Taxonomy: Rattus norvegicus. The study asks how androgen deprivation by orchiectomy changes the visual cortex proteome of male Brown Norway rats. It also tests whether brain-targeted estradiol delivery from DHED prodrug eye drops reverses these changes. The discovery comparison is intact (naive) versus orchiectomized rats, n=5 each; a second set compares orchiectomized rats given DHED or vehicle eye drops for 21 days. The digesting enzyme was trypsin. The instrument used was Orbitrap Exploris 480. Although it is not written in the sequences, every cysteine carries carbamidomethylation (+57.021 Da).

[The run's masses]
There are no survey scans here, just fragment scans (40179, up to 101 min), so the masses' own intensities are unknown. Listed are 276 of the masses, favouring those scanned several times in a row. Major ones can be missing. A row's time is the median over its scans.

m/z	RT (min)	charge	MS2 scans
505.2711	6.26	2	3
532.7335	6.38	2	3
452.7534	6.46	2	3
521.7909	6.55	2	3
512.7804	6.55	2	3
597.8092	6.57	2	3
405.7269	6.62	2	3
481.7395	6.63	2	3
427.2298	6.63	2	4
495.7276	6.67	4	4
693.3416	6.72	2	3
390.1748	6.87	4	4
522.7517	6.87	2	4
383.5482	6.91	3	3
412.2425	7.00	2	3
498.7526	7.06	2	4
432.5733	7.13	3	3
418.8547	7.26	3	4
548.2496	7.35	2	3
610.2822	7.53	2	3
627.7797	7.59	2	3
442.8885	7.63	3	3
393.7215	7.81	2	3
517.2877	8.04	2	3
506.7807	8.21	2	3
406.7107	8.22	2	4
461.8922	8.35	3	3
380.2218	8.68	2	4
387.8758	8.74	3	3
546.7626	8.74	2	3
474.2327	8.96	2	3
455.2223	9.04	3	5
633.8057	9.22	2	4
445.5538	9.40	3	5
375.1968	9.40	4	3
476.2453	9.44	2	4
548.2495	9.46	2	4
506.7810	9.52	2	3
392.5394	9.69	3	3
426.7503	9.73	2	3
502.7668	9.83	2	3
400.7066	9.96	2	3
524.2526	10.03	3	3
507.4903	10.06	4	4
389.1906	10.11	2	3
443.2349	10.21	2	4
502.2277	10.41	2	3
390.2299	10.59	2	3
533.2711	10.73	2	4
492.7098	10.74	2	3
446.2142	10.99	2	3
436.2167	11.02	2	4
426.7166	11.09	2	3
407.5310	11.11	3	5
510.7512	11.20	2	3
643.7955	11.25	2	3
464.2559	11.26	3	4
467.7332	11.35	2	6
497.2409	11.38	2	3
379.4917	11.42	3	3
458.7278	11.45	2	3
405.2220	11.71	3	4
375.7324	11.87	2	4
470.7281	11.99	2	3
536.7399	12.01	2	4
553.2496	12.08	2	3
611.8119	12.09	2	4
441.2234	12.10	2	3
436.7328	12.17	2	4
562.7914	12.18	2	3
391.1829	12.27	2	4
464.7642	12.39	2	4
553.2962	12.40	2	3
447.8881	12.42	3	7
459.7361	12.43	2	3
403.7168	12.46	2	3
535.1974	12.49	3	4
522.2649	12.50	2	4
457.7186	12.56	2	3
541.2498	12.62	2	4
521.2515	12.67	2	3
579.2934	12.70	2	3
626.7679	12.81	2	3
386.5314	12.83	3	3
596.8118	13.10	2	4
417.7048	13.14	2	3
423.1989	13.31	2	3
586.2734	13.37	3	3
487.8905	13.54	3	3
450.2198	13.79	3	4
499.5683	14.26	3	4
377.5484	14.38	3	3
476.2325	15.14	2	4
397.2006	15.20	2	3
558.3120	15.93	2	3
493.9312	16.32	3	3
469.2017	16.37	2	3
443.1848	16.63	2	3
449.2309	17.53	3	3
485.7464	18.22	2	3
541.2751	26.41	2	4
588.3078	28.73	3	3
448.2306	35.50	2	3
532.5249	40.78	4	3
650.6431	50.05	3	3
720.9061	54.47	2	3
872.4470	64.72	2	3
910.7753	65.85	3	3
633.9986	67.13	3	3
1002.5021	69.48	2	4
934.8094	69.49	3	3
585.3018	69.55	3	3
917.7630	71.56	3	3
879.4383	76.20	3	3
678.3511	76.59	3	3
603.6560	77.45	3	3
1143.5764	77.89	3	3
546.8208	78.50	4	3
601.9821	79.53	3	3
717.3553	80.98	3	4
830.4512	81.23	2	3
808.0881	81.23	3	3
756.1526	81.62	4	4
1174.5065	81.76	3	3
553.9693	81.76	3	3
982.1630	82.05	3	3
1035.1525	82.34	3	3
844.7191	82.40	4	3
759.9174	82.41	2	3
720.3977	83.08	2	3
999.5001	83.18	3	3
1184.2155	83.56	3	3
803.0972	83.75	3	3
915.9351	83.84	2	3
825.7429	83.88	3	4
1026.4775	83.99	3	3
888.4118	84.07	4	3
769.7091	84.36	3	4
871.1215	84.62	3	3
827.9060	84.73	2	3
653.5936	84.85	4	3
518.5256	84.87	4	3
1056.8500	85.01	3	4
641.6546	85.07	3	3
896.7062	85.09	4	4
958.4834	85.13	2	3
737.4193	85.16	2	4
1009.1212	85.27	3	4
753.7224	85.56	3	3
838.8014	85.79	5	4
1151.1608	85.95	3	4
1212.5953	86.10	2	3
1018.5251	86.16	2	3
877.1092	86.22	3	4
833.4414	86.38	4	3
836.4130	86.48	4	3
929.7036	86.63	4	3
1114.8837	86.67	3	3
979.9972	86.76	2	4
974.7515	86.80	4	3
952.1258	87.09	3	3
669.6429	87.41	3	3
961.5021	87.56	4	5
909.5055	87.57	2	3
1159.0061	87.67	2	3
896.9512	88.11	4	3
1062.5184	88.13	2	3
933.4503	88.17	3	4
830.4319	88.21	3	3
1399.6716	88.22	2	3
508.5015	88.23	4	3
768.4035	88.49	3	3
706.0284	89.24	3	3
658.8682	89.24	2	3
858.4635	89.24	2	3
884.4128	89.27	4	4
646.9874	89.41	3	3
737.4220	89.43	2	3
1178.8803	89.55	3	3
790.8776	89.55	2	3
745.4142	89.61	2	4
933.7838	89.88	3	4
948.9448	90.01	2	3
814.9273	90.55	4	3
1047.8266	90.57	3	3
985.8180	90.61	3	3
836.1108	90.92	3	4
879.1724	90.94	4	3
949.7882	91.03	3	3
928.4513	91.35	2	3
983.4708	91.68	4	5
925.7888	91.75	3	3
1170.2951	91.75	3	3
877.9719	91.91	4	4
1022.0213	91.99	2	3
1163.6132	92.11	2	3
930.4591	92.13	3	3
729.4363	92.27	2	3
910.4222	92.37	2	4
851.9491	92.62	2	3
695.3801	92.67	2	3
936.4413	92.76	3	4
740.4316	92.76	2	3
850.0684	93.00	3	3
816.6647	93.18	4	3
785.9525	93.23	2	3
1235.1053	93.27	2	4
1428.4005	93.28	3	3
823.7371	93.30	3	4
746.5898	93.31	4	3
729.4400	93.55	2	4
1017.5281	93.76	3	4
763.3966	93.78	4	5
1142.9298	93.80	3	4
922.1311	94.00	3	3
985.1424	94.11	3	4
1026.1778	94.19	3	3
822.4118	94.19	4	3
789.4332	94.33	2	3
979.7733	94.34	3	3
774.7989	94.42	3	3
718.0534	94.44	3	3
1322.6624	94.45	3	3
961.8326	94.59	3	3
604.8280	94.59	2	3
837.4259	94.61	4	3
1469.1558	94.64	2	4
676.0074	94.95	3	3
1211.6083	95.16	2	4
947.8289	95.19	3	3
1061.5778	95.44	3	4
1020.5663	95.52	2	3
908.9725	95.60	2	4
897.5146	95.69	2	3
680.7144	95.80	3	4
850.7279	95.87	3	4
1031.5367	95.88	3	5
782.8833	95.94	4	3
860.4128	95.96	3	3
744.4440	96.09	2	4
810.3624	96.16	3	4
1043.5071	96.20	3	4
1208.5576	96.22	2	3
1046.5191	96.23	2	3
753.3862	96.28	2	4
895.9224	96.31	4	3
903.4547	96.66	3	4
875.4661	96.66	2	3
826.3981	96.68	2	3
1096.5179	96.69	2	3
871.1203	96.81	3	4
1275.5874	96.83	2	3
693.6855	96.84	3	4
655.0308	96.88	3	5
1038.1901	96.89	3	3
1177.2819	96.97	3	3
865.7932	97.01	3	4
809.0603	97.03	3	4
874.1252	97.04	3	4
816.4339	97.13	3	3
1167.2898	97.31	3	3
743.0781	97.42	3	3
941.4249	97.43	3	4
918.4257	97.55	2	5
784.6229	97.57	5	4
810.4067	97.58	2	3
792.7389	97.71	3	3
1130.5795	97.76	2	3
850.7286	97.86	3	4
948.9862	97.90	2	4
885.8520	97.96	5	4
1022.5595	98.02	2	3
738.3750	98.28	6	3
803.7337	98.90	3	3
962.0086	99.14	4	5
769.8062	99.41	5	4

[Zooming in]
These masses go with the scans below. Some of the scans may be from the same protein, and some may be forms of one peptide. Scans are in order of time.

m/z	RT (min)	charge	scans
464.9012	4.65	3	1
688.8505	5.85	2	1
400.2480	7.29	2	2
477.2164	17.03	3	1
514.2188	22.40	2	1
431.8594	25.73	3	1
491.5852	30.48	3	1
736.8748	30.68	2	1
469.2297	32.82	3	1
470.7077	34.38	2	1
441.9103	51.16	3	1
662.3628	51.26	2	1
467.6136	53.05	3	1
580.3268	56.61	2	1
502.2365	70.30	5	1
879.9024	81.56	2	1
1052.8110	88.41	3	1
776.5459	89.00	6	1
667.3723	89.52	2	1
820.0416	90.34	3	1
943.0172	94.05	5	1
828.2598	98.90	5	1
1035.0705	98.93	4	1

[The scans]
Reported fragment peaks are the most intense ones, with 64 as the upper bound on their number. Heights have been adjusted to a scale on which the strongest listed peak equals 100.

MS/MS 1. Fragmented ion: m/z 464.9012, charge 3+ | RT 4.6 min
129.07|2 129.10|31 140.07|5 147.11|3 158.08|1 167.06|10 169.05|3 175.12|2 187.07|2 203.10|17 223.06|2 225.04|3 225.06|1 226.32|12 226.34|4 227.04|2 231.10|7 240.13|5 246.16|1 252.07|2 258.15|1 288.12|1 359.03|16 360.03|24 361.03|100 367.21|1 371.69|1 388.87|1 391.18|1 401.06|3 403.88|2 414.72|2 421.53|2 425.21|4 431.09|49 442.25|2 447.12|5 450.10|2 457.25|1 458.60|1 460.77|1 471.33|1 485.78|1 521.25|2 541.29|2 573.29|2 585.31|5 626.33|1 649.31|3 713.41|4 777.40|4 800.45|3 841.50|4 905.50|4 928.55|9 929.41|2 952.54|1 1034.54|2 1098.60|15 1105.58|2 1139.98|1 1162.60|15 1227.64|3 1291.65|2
Ion assignments: y1 (175.12), a2 (203.10), b2 (231.10), y2 (246.16), b3 (288.12), y4-CH4SO (457.25), y4 (521.25), y10-NH3(2+) (573.29), y5-CH4SO (585.31), y5 (649.31), y6-CH4SO (713.41), y6 (777.40), y7-CH4SO (841.50), y7 (905.50), y8 (1034.54), y10-CH4SO (1098.60), y9 (1105.58), y10 (1162.60), y11-CH4SO (1227.64), y11 (1291.65)
Ranked matches:
1) TEGAEKKQQM[Oxidation]AR: confident
From: 14-3-3 protein zeta/delta (Ywhaz, P63102)

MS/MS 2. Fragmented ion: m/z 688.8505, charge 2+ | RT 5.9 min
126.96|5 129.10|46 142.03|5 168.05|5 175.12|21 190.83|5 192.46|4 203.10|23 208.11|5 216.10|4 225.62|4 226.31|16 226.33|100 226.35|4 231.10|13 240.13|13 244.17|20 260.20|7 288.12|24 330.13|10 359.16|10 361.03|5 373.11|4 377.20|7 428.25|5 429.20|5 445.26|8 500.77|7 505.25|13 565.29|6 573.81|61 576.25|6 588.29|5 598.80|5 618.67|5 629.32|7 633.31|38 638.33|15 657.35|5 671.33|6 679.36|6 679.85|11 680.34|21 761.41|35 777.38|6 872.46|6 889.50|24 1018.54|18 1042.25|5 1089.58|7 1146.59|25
Relative to scan 1, this peptide measures about 16.00 Da lighter. Recurring here: scan 1's b2, b3 and y1. Shifted by that mass: that scan's y4 to 505.25, y5 to 633.31, y6 to 761.41, y7 to 889.50, y8 to 1018.54.
Ion assignments: y1 (175.12), a2 (203.10), b2 (231.10), b3 (288.12), b4 (359.16), y3 (377.20), y7(2+) (445.26), y8-H2O(2+) (500.77), y4 (505.25), y10-NH3(2+) (565.29), y10(2+) (573.81), y11-H2O(2+) (629.32), y5 (633.31), y11(2+) (638.33), precursor-NH3(2+) (680.34), y6 (761.41), y7 (889.50), y8 (1018.54), y9 (1089.58), y10 (1146.59)
Ranked matches:
1) TEGAEKKQQMAR: confident
From: 14-3-3 protein zeta/delta (Ywhaz, P63102)

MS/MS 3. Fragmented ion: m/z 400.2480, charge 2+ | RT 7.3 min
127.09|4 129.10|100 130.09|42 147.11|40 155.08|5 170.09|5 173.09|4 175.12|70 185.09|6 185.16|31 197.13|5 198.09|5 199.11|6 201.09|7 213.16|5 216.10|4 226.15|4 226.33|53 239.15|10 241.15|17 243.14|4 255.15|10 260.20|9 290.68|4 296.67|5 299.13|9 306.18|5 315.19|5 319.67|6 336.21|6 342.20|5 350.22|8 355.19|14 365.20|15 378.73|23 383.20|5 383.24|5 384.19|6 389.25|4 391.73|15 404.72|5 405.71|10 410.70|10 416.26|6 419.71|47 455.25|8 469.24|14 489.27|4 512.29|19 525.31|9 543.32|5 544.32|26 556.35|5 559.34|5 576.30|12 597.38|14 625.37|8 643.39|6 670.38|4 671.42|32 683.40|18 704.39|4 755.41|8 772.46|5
Ion assignments: y1 (175.12), b2-NH3 (239.15), y6-NH3(2+) (342.20), precursor-NH3(2+) (391.73), b5 (512.29), y5 (544.32), a6 (597.38), b6 (625.37), y6-NH3 (683.40)
Ranked matches:
1) VRGQAIR: unlikely
2) RVQGALR: unlikely

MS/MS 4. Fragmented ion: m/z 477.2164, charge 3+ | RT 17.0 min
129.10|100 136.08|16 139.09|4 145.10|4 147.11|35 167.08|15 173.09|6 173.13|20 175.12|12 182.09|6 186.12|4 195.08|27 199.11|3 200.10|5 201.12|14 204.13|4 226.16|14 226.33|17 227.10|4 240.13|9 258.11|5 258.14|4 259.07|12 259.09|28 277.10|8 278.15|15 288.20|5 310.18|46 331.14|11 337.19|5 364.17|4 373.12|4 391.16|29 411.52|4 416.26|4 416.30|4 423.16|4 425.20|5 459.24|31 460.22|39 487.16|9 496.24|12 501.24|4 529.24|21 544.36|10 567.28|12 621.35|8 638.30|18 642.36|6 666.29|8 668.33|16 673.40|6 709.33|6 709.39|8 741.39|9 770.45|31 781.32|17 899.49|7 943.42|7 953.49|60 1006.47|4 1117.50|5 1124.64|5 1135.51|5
Ion assignments: y1-H2O (129.10), immonium Y (136.08), y1 (147.11), b2-NH3 (259.07), y2 (310.18), b3-NH3 (373.12), y3 (425.20), b4-H2O (487.16), y4 (496.24), y5 (567.28), y6 (668.33)
Ranked matches:
1) QM[Oxidation]NDEKTAADYK: probable
From: Ubiquitin-like protein NEDD8 (Nedd8, Q71UE8)

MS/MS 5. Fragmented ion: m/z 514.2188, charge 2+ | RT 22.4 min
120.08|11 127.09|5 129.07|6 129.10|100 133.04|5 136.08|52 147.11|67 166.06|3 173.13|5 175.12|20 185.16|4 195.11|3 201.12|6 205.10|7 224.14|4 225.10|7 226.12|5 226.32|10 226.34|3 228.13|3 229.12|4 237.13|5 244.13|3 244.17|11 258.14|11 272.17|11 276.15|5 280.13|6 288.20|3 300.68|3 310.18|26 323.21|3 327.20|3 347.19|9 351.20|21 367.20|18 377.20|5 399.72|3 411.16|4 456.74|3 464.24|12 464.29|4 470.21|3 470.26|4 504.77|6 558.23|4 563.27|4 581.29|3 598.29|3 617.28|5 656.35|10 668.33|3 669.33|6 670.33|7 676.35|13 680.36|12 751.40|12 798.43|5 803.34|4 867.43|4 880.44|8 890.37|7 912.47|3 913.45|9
Ion assignments: immonium F (120.08), y1-H2O (129.10), immonium C(cam) (133.04), immonium Y (136.08), y1 (147.11), b2 (225.10), y2 (310.18), b4 (411.16), y3 (470.21), b5 (558.23), y4 (617.28), y6 (803.34), y7 (890.37)
Ranked matches:
1) HSADFCYK: confident
From: Sorbitol dehydrogenase (Sord, P27867)

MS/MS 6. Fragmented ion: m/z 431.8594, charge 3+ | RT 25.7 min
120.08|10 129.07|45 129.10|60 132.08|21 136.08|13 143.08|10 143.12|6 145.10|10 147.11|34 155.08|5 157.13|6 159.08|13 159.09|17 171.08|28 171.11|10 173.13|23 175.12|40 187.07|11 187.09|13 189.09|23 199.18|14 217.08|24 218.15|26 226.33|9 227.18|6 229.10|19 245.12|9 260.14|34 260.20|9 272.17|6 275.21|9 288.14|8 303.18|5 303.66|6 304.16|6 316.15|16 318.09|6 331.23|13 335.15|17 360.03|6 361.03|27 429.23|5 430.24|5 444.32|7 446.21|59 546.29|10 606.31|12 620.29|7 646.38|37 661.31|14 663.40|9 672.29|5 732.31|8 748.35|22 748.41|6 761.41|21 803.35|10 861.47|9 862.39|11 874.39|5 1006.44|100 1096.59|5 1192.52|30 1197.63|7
Ion assignments: immonium W (159.09), y1 (175.12), a2 (260.14), b2 (288.14), y2 (335.15), y7(2+) (446.21), y4 (620.29), y5-NH3 (732.31), y6-NH3 (803.35), y7-NH3 (874.39), y8 (1006.44), y9 (1192.52)
Ranked matches:
1) TWDAAERECR: confident
From: Versican core protein (Fragments) (Vcan, Q9ERB4)

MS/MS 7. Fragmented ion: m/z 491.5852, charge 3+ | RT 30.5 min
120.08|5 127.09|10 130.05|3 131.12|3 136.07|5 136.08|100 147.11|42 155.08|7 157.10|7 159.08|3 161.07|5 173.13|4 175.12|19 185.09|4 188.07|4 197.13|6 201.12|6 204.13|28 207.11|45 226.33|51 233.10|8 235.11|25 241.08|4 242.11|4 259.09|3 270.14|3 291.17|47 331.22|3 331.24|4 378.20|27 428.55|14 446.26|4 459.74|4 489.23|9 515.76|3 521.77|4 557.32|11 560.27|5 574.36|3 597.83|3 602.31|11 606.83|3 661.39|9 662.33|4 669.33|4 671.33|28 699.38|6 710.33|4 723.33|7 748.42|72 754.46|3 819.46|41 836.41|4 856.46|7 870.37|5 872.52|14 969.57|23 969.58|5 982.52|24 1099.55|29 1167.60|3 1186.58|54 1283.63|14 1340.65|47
Ion assignments: y1 (147.11), y2 (204.13), a2 (233.10), y3 (291.17), y12-H2O(2+) (597.83), y12(2+) (606.83), y9 (872.52), y10 (969.57)
Ranked matches:
1) MEENPPVKGSLSGK: probable
From: Versican core protein (Fragments) (Vcan, Q9ERB4)
Apparently also in the isolation window: MGPSGGEGIEPERR, 3+, precursor 491.24. Ions: y1 (175.12), y4 (557.32), y7 (856.46), y10 (1099.55), y11 (1186.58), y12 (1283.63), y13 (1340.65)

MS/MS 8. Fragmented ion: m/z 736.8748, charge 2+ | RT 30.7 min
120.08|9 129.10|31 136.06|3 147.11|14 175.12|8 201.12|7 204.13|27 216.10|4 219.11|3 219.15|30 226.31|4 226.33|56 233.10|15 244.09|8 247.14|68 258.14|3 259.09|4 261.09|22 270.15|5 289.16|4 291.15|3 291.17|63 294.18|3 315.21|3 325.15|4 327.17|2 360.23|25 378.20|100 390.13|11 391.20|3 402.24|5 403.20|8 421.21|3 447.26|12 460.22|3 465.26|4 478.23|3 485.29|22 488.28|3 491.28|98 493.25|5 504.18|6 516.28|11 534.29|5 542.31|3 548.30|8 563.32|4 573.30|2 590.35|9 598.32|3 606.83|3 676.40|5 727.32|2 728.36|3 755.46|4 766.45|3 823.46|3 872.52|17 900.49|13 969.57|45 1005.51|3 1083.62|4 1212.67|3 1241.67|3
The same neutral mass as scan 7, at another charge and at about the same time. Recurring here: that scan's y1, y2, y3, y9, y10 and y12(2+).
Ion assignments: y1-H2O (129.10), y1 (147.11), int SL (201.12), y2 (204.13), int EN-CO (216.10), a2 (233.10), int EN (244.09), int GSL (258.14), int EE (259.09), b2 (261.09), y3 (291.17), int PPV (294.18), b3 (390.13), y10(2+) (485.29), y5 (491.28), b4 (504.18), y11(2+) (542.31), y6 (548.30), y12-NH3(2+) (598.32), y12(2+) (606.83), y7 (676.40), precursor-NH3(2+) (728.36), y9 (872.52), y10 (969.57), y11 (1083.62), y12 (1212.67)
Ranked matches:
1) MEENPPVKGSLSGK: confident
From: Versican core protein (Fragments) (Vcan, Q9ERB4)

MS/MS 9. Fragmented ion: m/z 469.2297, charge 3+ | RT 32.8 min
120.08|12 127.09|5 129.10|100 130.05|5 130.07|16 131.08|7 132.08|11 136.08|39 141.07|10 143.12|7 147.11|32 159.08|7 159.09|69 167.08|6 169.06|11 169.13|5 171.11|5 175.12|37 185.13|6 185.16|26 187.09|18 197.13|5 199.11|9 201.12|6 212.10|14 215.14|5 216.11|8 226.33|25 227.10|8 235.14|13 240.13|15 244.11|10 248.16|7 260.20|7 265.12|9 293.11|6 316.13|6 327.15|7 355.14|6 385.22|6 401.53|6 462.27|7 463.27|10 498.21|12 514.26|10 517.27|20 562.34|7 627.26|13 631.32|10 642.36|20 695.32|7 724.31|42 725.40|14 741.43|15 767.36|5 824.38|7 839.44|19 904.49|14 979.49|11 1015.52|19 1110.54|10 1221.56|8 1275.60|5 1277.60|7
Ion assignments: y1-H2O (129.10), immonium Y (136.08), y1 (147.11), a2 (159.08), immonium W (159.09), b2-H2O (169.06), y2 (248.16), b3-H2O (355.14), y3 (385.22), y4 (514.26), y8(2+) (517.27), y5 (642.36), y6 (741.43), y7 (904.49), y8-H2O (1015.52)
Ranked matches:
1) EGWEYVKEHTK: confident
From: MICOS complex subunit MIC13 (Micos13, M0R719)

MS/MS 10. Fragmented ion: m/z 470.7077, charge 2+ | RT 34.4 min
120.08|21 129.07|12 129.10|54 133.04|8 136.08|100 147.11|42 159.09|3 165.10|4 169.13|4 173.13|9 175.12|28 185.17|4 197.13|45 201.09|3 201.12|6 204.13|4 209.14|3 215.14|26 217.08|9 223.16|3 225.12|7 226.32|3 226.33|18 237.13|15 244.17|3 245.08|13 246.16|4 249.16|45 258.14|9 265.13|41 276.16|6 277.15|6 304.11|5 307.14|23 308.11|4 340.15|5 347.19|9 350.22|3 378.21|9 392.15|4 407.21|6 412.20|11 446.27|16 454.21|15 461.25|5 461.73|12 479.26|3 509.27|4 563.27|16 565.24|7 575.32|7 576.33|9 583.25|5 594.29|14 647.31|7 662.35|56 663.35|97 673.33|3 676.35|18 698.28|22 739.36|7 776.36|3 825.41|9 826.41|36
Ion assignments: immonium F (120.08), y1-H2O (129.10), immonium C(cam) (133.04), y1 (147.11), a2 (215.14), b2-H2O (225.12), y2 (307.14), b3-H2O (340.15), y3 (454.21), y4-H2O (565.24), y4 (583.25), y5 (698.28)
Ranked matches:
1) EIDEFCK: confident
From: Sorbitol dehydrogenase (Sord, P27867)
Apparently also in the isolation window: LYSESLAR, 2+, precursor 469.75. Ions: y1 (175.12), y2 (246.16), b2 (277.15), y4 (446.27), y5 (575.32), y6 (662.35), y7 (825.41)

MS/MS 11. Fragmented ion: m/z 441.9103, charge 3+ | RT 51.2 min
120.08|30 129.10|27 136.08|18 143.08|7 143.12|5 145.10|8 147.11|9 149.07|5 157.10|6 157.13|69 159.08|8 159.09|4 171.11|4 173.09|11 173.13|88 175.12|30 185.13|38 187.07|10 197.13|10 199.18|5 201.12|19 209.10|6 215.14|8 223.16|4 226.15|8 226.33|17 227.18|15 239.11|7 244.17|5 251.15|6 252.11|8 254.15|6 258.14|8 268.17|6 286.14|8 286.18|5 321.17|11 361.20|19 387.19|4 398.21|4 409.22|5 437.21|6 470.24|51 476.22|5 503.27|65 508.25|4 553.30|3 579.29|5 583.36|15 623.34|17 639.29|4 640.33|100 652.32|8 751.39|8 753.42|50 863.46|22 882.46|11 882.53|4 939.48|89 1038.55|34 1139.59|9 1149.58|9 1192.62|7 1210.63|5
Ion assignments: int VG-CO (129.10), int AA (143.08), int AT-CO (145.10), int VG (157.10), a2 (157.13), int GE-CO (159.08), immonium W (159.09), int AT (173.09), int TV-CO (173.13), y1 (175.12), b2 (185.13), int GE (187.07), int TV (201.12), int HA (209.10), int LH-CO (223.16), int LH (251.15), int TVG (258.14), b3-H2O (268.17), int VGE (286.14), b3 (286.18), y2 (361.20), int TVGE (387.19), int GELH (437.21), y8(2+) (470.24), y4 (503.27), b6-H2O (553.30), y5 (640.33), y6 (753.42), y7 (882.46), y8 (939.48), y9 (1038.55), y10 (1139.59), y11-H2O (1192.62), y11 (1210.63)
Ranked matches:
1) LATVGELHAAWR: confident
From: Versican core protein (Fragments) (Vcan, Q9ERB4)

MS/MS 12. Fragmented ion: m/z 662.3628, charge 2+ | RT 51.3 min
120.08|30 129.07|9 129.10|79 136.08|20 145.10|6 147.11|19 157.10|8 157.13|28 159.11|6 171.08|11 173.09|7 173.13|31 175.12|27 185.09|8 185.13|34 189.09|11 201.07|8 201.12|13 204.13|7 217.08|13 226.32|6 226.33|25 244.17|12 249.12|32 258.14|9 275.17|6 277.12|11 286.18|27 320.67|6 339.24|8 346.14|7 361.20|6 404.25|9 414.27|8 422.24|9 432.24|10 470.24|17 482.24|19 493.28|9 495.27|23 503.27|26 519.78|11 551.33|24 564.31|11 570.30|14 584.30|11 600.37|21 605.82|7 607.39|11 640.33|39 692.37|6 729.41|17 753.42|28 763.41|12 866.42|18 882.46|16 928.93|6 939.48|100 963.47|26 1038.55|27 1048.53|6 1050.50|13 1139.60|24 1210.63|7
The same neutral mass as scan 11, at another charge and at about the same time. Shared peaks include scan 11's y5, y6, y7, y8, y8(2+), y9, y10 and y11.
Ion assignments: int VG-CO (129.10), int AT-CO (145.10), int VG (157.10), a2 (157.13), int AT (173.09), int TV-CO (173.13), y1 (175.12), b2 (185.13), int TV (201.12), int TVG (258.14), b3 (286.18), y2 (361.20), y3 (432.24), y8(2+) (470.24), y4 (503.27), y9(2+) (519.78), y10(2+) (570.30), y11(2+) (605.82), y5 (640.33), y6 (753.42), y7 (882.46), y8 (939.48), y9 (1038.55), y10 (1139.60), y11 (1210.63)
Ranked matches:
1) LATVGELHAAWR: confident
From: Versican core protein (Fragments) (Vcan, Q9ERB4)

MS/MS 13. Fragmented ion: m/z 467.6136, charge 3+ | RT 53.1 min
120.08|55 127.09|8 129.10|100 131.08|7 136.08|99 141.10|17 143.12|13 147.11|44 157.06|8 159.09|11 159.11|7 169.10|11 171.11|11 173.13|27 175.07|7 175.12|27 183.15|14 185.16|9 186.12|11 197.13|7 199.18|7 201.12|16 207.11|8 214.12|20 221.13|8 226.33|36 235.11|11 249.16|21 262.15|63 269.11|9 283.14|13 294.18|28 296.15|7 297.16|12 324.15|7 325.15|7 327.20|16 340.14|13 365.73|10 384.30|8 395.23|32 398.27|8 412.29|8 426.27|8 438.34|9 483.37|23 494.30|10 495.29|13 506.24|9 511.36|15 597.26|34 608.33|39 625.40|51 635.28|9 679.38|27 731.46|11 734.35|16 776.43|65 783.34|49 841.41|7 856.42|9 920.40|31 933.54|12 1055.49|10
Ion assignments: immonium F (120.08), y1-H2O (129.10), b3-H2O(2+) (141.10), y1 (147.11), int NPA (283.14), y2 (294.18), int LVN (327.20), a4 (384.30), y3 (395.23), int KGLV (398.27), b4 (412.29), a5 (483.37), y4 (494.30), b10-NH3(2+) (495.29), b5 (511.36), y5 (608.33), b6 (625.40), y6 (679.38), y7 (776.43)
Ranked matches:
1) LKGLVNPANVTFK: confident
From: Acyl-protein thioesterase 1 (Lypla1, P70470)

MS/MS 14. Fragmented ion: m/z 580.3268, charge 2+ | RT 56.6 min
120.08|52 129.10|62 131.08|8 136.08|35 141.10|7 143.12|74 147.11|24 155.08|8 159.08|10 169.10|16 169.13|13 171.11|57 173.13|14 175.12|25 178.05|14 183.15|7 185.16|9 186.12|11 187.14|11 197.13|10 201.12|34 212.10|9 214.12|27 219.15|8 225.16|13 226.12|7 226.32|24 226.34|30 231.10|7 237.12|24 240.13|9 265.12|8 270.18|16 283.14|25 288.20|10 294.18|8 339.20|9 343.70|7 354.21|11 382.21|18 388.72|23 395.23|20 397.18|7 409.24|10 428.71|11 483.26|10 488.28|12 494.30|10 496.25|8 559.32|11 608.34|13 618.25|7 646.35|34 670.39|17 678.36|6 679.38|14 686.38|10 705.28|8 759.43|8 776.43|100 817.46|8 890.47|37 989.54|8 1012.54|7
Relative to scan 13, the neutral mass is about 241.18 Da lighter. Shared peaks include that scan's y1, y2, y3, y4, y5, y6 and y7. Moved by the same mass: that scan's b4 to 171.11 (b2 here), b5 to 270.18 (b3 here).
Ion assignments: immonium F (120.08), y1-H2O (129.10), a2 (143.12), y1 (147.11), b2 (171.11), b3 (270.18), int NPA (283.14), y2 (294.18), int VNPA (382.21), y7(2+) (388.72), y3 (395.23), int NPAN (397.18), int PANVT (483.26), y4 (494.30), y5 (608.34), y6 (679.38), y7 (776.43), y8 (890.47), y9 (989.54)
Ranked matches:
1) GLVNPANVTFK: confident
From: Acyl-protein thioesterase 1 (Lypla1, P70470)

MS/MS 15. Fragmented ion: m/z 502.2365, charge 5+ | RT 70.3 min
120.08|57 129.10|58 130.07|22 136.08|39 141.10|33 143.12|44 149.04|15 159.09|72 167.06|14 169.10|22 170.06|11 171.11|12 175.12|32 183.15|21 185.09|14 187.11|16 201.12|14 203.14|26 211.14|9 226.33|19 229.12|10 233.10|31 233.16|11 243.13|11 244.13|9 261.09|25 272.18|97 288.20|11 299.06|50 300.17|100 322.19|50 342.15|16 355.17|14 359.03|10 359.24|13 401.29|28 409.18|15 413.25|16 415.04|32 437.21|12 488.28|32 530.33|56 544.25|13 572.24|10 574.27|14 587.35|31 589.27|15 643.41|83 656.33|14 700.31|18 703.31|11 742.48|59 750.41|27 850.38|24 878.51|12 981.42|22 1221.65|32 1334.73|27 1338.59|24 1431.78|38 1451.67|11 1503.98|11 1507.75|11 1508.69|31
Ion assignments: immonium F (120.08), a2 (129.10), immonium Y (136.08), immonium W (159.09), y1 (175.12), y2 (322.19), b4 (409.18), y3 (437.21), a5 (544.25), b5 (572.24), y4 (574.27), b6 (700.31), y5 (703.31), y6 (850.38), y7 (981.42), y10 (1338.59), y11 (1451.67), y12 (1508.69)
Ranked matches:
1) VGHDYQWIGLNDKMFEHDFR: confident
From: Versican core protein (Fragments) (Vcan, Q9ERB4)
Apparently also in the isolation window: APLDLDKYVEIAR, 3+, precursor 501.61. Ions: b2 (169.10), y3 (359.24), y4 (488.28), y5 (587.35), y6 (750.41), y7 (878.51), y10 (1221.65), y11 (1334.73), y12 (1431.78)

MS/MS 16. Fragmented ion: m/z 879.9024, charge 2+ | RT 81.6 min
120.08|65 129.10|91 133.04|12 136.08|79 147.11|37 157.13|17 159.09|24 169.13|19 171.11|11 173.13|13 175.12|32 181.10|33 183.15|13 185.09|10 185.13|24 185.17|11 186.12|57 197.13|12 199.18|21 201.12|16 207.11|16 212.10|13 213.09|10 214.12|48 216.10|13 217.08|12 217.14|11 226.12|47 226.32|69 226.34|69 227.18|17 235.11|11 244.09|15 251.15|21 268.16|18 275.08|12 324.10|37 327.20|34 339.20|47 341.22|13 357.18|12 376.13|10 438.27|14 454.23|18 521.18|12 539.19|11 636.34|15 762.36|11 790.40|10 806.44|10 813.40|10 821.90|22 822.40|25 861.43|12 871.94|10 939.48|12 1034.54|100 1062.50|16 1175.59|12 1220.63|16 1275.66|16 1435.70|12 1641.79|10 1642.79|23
Ion assignments: y1-H2O (129.10), immonium C(cam) (133.04), immonium Y (136.08), y1 (147.11), immonium W (159.09), b2 (324.10), int CNT (376.13), b4-H2O (521.18), b4 (539.19), y6 (636.34), y8 (806.44), y10 (1034.54), y11 (1220.63), y13 (1435.70)
Ranked matches:
1) YCNTWPMAVSMLASK: probable
From: Sorbitol dehydrogenase (Sord, P27867)

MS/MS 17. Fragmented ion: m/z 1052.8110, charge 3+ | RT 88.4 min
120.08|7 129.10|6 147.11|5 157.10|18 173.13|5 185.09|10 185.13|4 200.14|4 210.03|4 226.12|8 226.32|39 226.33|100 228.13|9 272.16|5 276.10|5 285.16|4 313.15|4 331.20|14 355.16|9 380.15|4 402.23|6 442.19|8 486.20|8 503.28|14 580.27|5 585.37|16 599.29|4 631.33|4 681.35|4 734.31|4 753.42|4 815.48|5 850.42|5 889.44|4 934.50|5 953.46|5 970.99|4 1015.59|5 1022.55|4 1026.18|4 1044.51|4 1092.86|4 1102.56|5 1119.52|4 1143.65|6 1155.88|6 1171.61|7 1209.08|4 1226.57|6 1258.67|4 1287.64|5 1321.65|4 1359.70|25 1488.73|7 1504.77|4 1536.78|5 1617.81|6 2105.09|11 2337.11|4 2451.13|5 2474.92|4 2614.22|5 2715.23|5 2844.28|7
Ion assignments: immonium F (120.08), y1-H2O (129.10), y1 (147.11), a2 (157.10), b2 (185.09), a3 (285.16), b3 (313.15), y3 (331.20), int PQE (355.16), int TYD (380.15), y4 (402.23), b4 (442.19), y5 (503.28), y7 (753.42), y11 (1171.61), y14 (1536.78), y21 (2451.13), y23 (2715.23), y24 (2844.28)
Ranked matches:
1) SPQETYDVYCYVDHLDGDVFHITAPSK: probable
From: Versican core protein (Fragments) (Vcan, Q9ERB4)

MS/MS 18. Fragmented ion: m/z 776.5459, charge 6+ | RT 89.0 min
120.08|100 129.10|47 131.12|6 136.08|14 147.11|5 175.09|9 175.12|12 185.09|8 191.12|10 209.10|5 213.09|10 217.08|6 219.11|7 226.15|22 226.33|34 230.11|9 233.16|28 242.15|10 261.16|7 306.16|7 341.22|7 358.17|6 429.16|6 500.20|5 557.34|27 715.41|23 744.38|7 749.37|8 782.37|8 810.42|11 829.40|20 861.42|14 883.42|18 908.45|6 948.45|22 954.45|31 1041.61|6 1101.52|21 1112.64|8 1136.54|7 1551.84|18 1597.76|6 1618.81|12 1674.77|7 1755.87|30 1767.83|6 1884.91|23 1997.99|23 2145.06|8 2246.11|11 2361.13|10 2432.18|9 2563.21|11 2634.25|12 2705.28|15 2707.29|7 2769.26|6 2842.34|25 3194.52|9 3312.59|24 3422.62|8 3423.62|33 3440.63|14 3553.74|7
Ion assignments: -
Ranked matches: unknown

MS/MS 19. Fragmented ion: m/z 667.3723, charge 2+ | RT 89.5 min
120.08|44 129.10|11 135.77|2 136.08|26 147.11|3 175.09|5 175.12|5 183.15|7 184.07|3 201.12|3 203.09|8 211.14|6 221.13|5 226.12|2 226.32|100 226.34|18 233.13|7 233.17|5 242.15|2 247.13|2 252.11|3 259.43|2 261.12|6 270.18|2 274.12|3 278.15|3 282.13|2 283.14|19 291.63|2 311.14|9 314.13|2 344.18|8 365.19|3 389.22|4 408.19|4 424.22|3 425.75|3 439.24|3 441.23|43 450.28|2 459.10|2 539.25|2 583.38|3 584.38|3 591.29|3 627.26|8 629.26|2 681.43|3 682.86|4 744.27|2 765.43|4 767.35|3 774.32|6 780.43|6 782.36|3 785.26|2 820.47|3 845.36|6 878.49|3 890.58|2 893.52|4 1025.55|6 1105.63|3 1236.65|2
Ion assignments: immonium F (120.08), immonium Y (136.08), y2 (247.13), a2 (283.14), b2 (311.14), y3 (344.18), b3 (424.22), y4 (441.23), b4 (539.25), b6 (780.43), b7 (893.52)
Ranked matches:
1) YFIDKLLPPID: confident
From: Acyl-protein thioesterase 1 (Lypla1, P70470)
Apparently also in the isolation window: HNIM[Oxidation]DFAMPYFIQVMK, 3+, precursor 667.65. Ions: y1 (147.11), b2 (252.11), y2 (278.15), b3 (365.19), b5 (627.26), y6 (765.43), b6 (774.32), b7 (845.36), y8 (1025.55)

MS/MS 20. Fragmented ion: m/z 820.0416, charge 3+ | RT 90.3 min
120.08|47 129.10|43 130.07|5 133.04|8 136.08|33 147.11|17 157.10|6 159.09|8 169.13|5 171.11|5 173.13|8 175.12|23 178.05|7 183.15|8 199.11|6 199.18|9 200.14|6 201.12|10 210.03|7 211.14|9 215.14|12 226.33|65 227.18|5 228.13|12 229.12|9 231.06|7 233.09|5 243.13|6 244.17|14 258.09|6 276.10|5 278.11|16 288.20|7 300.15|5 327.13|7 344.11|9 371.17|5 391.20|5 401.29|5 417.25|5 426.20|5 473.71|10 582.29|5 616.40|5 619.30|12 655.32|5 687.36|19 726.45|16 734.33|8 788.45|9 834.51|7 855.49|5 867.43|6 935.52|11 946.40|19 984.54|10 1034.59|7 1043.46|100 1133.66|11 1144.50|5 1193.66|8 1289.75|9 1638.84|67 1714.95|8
Ion assignments: immonium F (120.08), immonium C(cam) (133.04), immonium Y (136.08), y1 (175.12), b2 (278.11), b3 (391.20), y8(2+) (473.71), y5 (619.30), y6 (734.33), y8 (946.40), y9 (1043.46), y10 (1144.50)
Ranked matches:
1) YNLTPSIFFCATPPDDGNLCR: probable
From: Sorbitol dehydrogenase (Sord, P27867)

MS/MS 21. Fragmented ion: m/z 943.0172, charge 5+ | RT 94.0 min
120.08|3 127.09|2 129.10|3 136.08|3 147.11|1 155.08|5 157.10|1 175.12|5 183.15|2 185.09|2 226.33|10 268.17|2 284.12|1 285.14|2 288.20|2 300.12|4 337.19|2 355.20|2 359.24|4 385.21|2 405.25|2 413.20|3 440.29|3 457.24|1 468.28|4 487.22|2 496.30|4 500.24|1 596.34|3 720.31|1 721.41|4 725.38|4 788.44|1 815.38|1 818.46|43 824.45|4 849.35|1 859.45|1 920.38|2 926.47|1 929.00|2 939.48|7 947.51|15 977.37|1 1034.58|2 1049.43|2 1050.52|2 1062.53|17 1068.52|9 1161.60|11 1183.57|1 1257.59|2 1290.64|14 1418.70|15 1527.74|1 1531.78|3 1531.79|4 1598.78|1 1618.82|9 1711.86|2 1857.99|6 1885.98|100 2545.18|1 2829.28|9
Ion assignments: immonium F (120.08), immonium Y (136.08), a2 (157.10), y1 (175.12), b2 (185.09), y6 (720.31), y7 (849.35), y9 (1049.43)
Ranked matches:
1) SPQETYDVYCYVDHLDGDVFHITAPSKFTFEEAEAECANR: possible
From: Versican core protein (Fragments) (Vcan, Q9ERB4), if the peptide is right

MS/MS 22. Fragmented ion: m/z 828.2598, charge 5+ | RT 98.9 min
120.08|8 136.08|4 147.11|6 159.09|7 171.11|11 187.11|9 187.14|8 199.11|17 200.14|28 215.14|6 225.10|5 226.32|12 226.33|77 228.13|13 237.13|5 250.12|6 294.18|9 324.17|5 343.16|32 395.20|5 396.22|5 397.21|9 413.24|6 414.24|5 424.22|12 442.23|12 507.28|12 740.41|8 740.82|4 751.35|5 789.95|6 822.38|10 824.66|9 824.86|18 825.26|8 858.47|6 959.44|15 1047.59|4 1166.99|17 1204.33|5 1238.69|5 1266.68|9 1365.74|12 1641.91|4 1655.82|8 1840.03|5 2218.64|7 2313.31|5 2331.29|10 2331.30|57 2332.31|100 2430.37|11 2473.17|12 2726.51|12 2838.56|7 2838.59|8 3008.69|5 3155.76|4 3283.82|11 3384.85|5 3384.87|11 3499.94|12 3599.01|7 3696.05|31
Ion assignments: immonium F (120.08), y1 (147.11), int GI (171.11), int TL-CO (187.14), int PT (199.11), a2 (200.14), int TL (215.14), int SH (225.10), b2 (228.13), int HV (237.13), int SHV (324.17), b3 (343.16), int ASHV (395.20), int PTLT (413.24), a4 (414.24), b4-H2O (424.22), b4 (442.23), y5 (507.28), y7 (751.35), y8 (822.38), precursor-H2O(5+) (824.66), precursor-NH3(5+) (824.86), y9 (959.44), y36-NH3(2+) (1840.03), y22-H2O (2313.31), y22 (2331.30), y22 isotope (2332.31), y23 (2430.37), y27 (2838.59), y29 (3008.69), y30 (3155.76), y32 (3283.82), y33 (3384.87), y35 (3599.01), y36 (3696.05)
Ranked matches:
1) QVDVPTLTGAFGILASHVPTLQVLRPGLVVVHAEDGTTTK: probable
From: ATP synthase F(1) complex subunit delta, mitochondrial (Atp5f1d, G3V7Y3)

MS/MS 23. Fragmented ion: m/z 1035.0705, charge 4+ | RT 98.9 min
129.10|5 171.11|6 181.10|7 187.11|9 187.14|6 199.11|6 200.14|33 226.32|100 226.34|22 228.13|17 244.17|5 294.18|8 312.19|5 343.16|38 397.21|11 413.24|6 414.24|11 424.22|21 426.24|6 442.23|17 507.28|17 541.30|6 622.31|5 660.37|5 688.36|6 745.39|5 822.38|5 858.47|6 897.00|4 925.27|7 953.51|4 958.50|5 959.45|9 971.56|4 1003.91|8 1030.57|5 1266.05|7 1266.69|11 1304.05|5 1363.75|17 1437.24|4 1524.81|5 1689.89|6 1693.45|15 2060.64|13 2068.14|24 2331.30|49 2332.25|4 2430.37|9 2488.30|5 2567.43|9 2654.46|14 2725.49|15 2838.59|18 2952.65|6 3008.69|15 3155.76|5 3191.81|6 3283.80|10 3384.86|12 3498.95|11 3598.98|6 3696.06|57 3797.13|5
The same neutral mass as scan 22, in a different charge state and at about the same time. Recurring here: scan 22's y23, y27, y29, y30, y32, y33, y35 and y36.
Ion assignments: y1-H2O (129.10), int GI (171.11), int PT-H2O (181.10), int PT (199.11), a2 (200.14), b2 (228.13), int PTL-H2O (294.18), int PTL (312.19), b3 (343.16), int PTLT (413.24), a4 (414.24), b4-H2O (424.22), b4 (442.23), y5 (507.28), int PTLTGA (541.30), y6 (622.31), y8 (822.38), y17(2+) (897.00), y9 (959.45), precursor-H2O(4+) (1030.57), y38(3+) (1304.05), b17-H2O (1689.89), y22 (2331.30), y23 (2430.37), y24 (2567.43), y25 (2654.46), y26 (2725.49), y27 (2838.59), y29 (3008.69), y30 (3155.76), y32 (3283.80), y33 (3384.86), b34-NH3 (3498.95), y35 (3598.98), y36 (3696.06)
Ranked matches:
1) QVDVPTLTGAFGILASHVPTLQVLRPGLVVVHAEDGTTTK: probable
From: ATP synthase F(1) complex subunit delta, mitochondrial (Atp5f1d, G3V7Y3)

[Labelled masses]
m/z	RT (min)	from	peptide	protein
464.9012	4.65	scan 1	TEGAEKKQQM[Oxidation]AR	Ywhaz
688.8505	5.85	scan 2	TEGAEKKQQMAR	Ywhaz
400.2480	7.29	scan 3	VRGQAIR (only a guess)	-
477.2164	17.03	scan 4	QM[Oxidation]NDEKTAADYK	Nedd8
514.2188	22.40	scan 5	HSADFCYK	Sord
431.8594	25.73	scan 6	TWDAAERECR	Vcan
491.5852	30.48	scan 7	MEENPPVKGSLSGK	Vcan
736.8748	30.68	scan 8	MEENPPVKGSLSGK	Vcan
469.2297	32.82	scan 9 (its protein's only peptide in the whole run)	EGWEYVKEHTK	Micos13 (rests on one peptide)
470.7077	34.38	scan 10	EIDEFCK	Sord
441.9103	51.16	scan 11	LATVGELHAAWR	Vcan
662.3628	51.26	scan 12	LATVGELHAAWR	Vcan
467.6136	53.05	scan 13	LKGLVNPANVTFK	Lypla1
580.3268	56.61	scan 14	GLVNPANVTFK	Lypla1
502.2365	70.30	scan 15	VGHDYQWIGLNDKMFEHDFR	Vcan
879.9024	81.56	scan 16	YCNTWPMAVSMLASK	Sord
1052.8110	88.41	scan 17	SPQETYDVYCYVDHLDGDVFHITAPSK	Vcan
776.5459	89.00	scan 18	not assigned	-
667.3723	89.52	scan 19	YFIDKLLPPID	Lypla1
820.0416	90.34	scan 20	YNLTPSIFFCATPPDDGNLCR	Sord
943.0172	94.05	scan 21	SPQETYDVYCYVDHLDGDVFHITAPSKFTFEEAEAECANR (uncertain)	Vcan, if the peptide is right
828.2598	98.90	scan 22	QVDVPTLTGAFGILASHVPTLQVLRPGLVVVHAEDGTTTK	Atp5f1d
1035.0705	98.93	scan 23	QVDVPTLTGAFGILASHVPTLQVLRPGLVVVHAEDGTTTK	Atp5f1d

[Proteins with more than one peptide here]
- Scans 5, 10, 16 and 20: 4 peptides of Sorbitol dehydrogenase (Sord, P27867). These scans cover residues 101-107, 111-131, 135-142 and 300-314 of its 357 residues.
- Scans 6, 7, 8, 11, 12, 15 and 17: 5 peptides of Versican core protein (Fragments) (Vcan, Q9ERB4). These scans cover residues 26-39, 234-260, 277-288, 2531-2540 and 2561-2580 of its 2738 residues. Scan 21 may belong here too.
- Scans 13, 14 and 19: 3 peptides of Acyl-protein thioesterase 1 (Lypla1, P70470). These scans cover residues 189-201 and 220-230 of its 230 residues.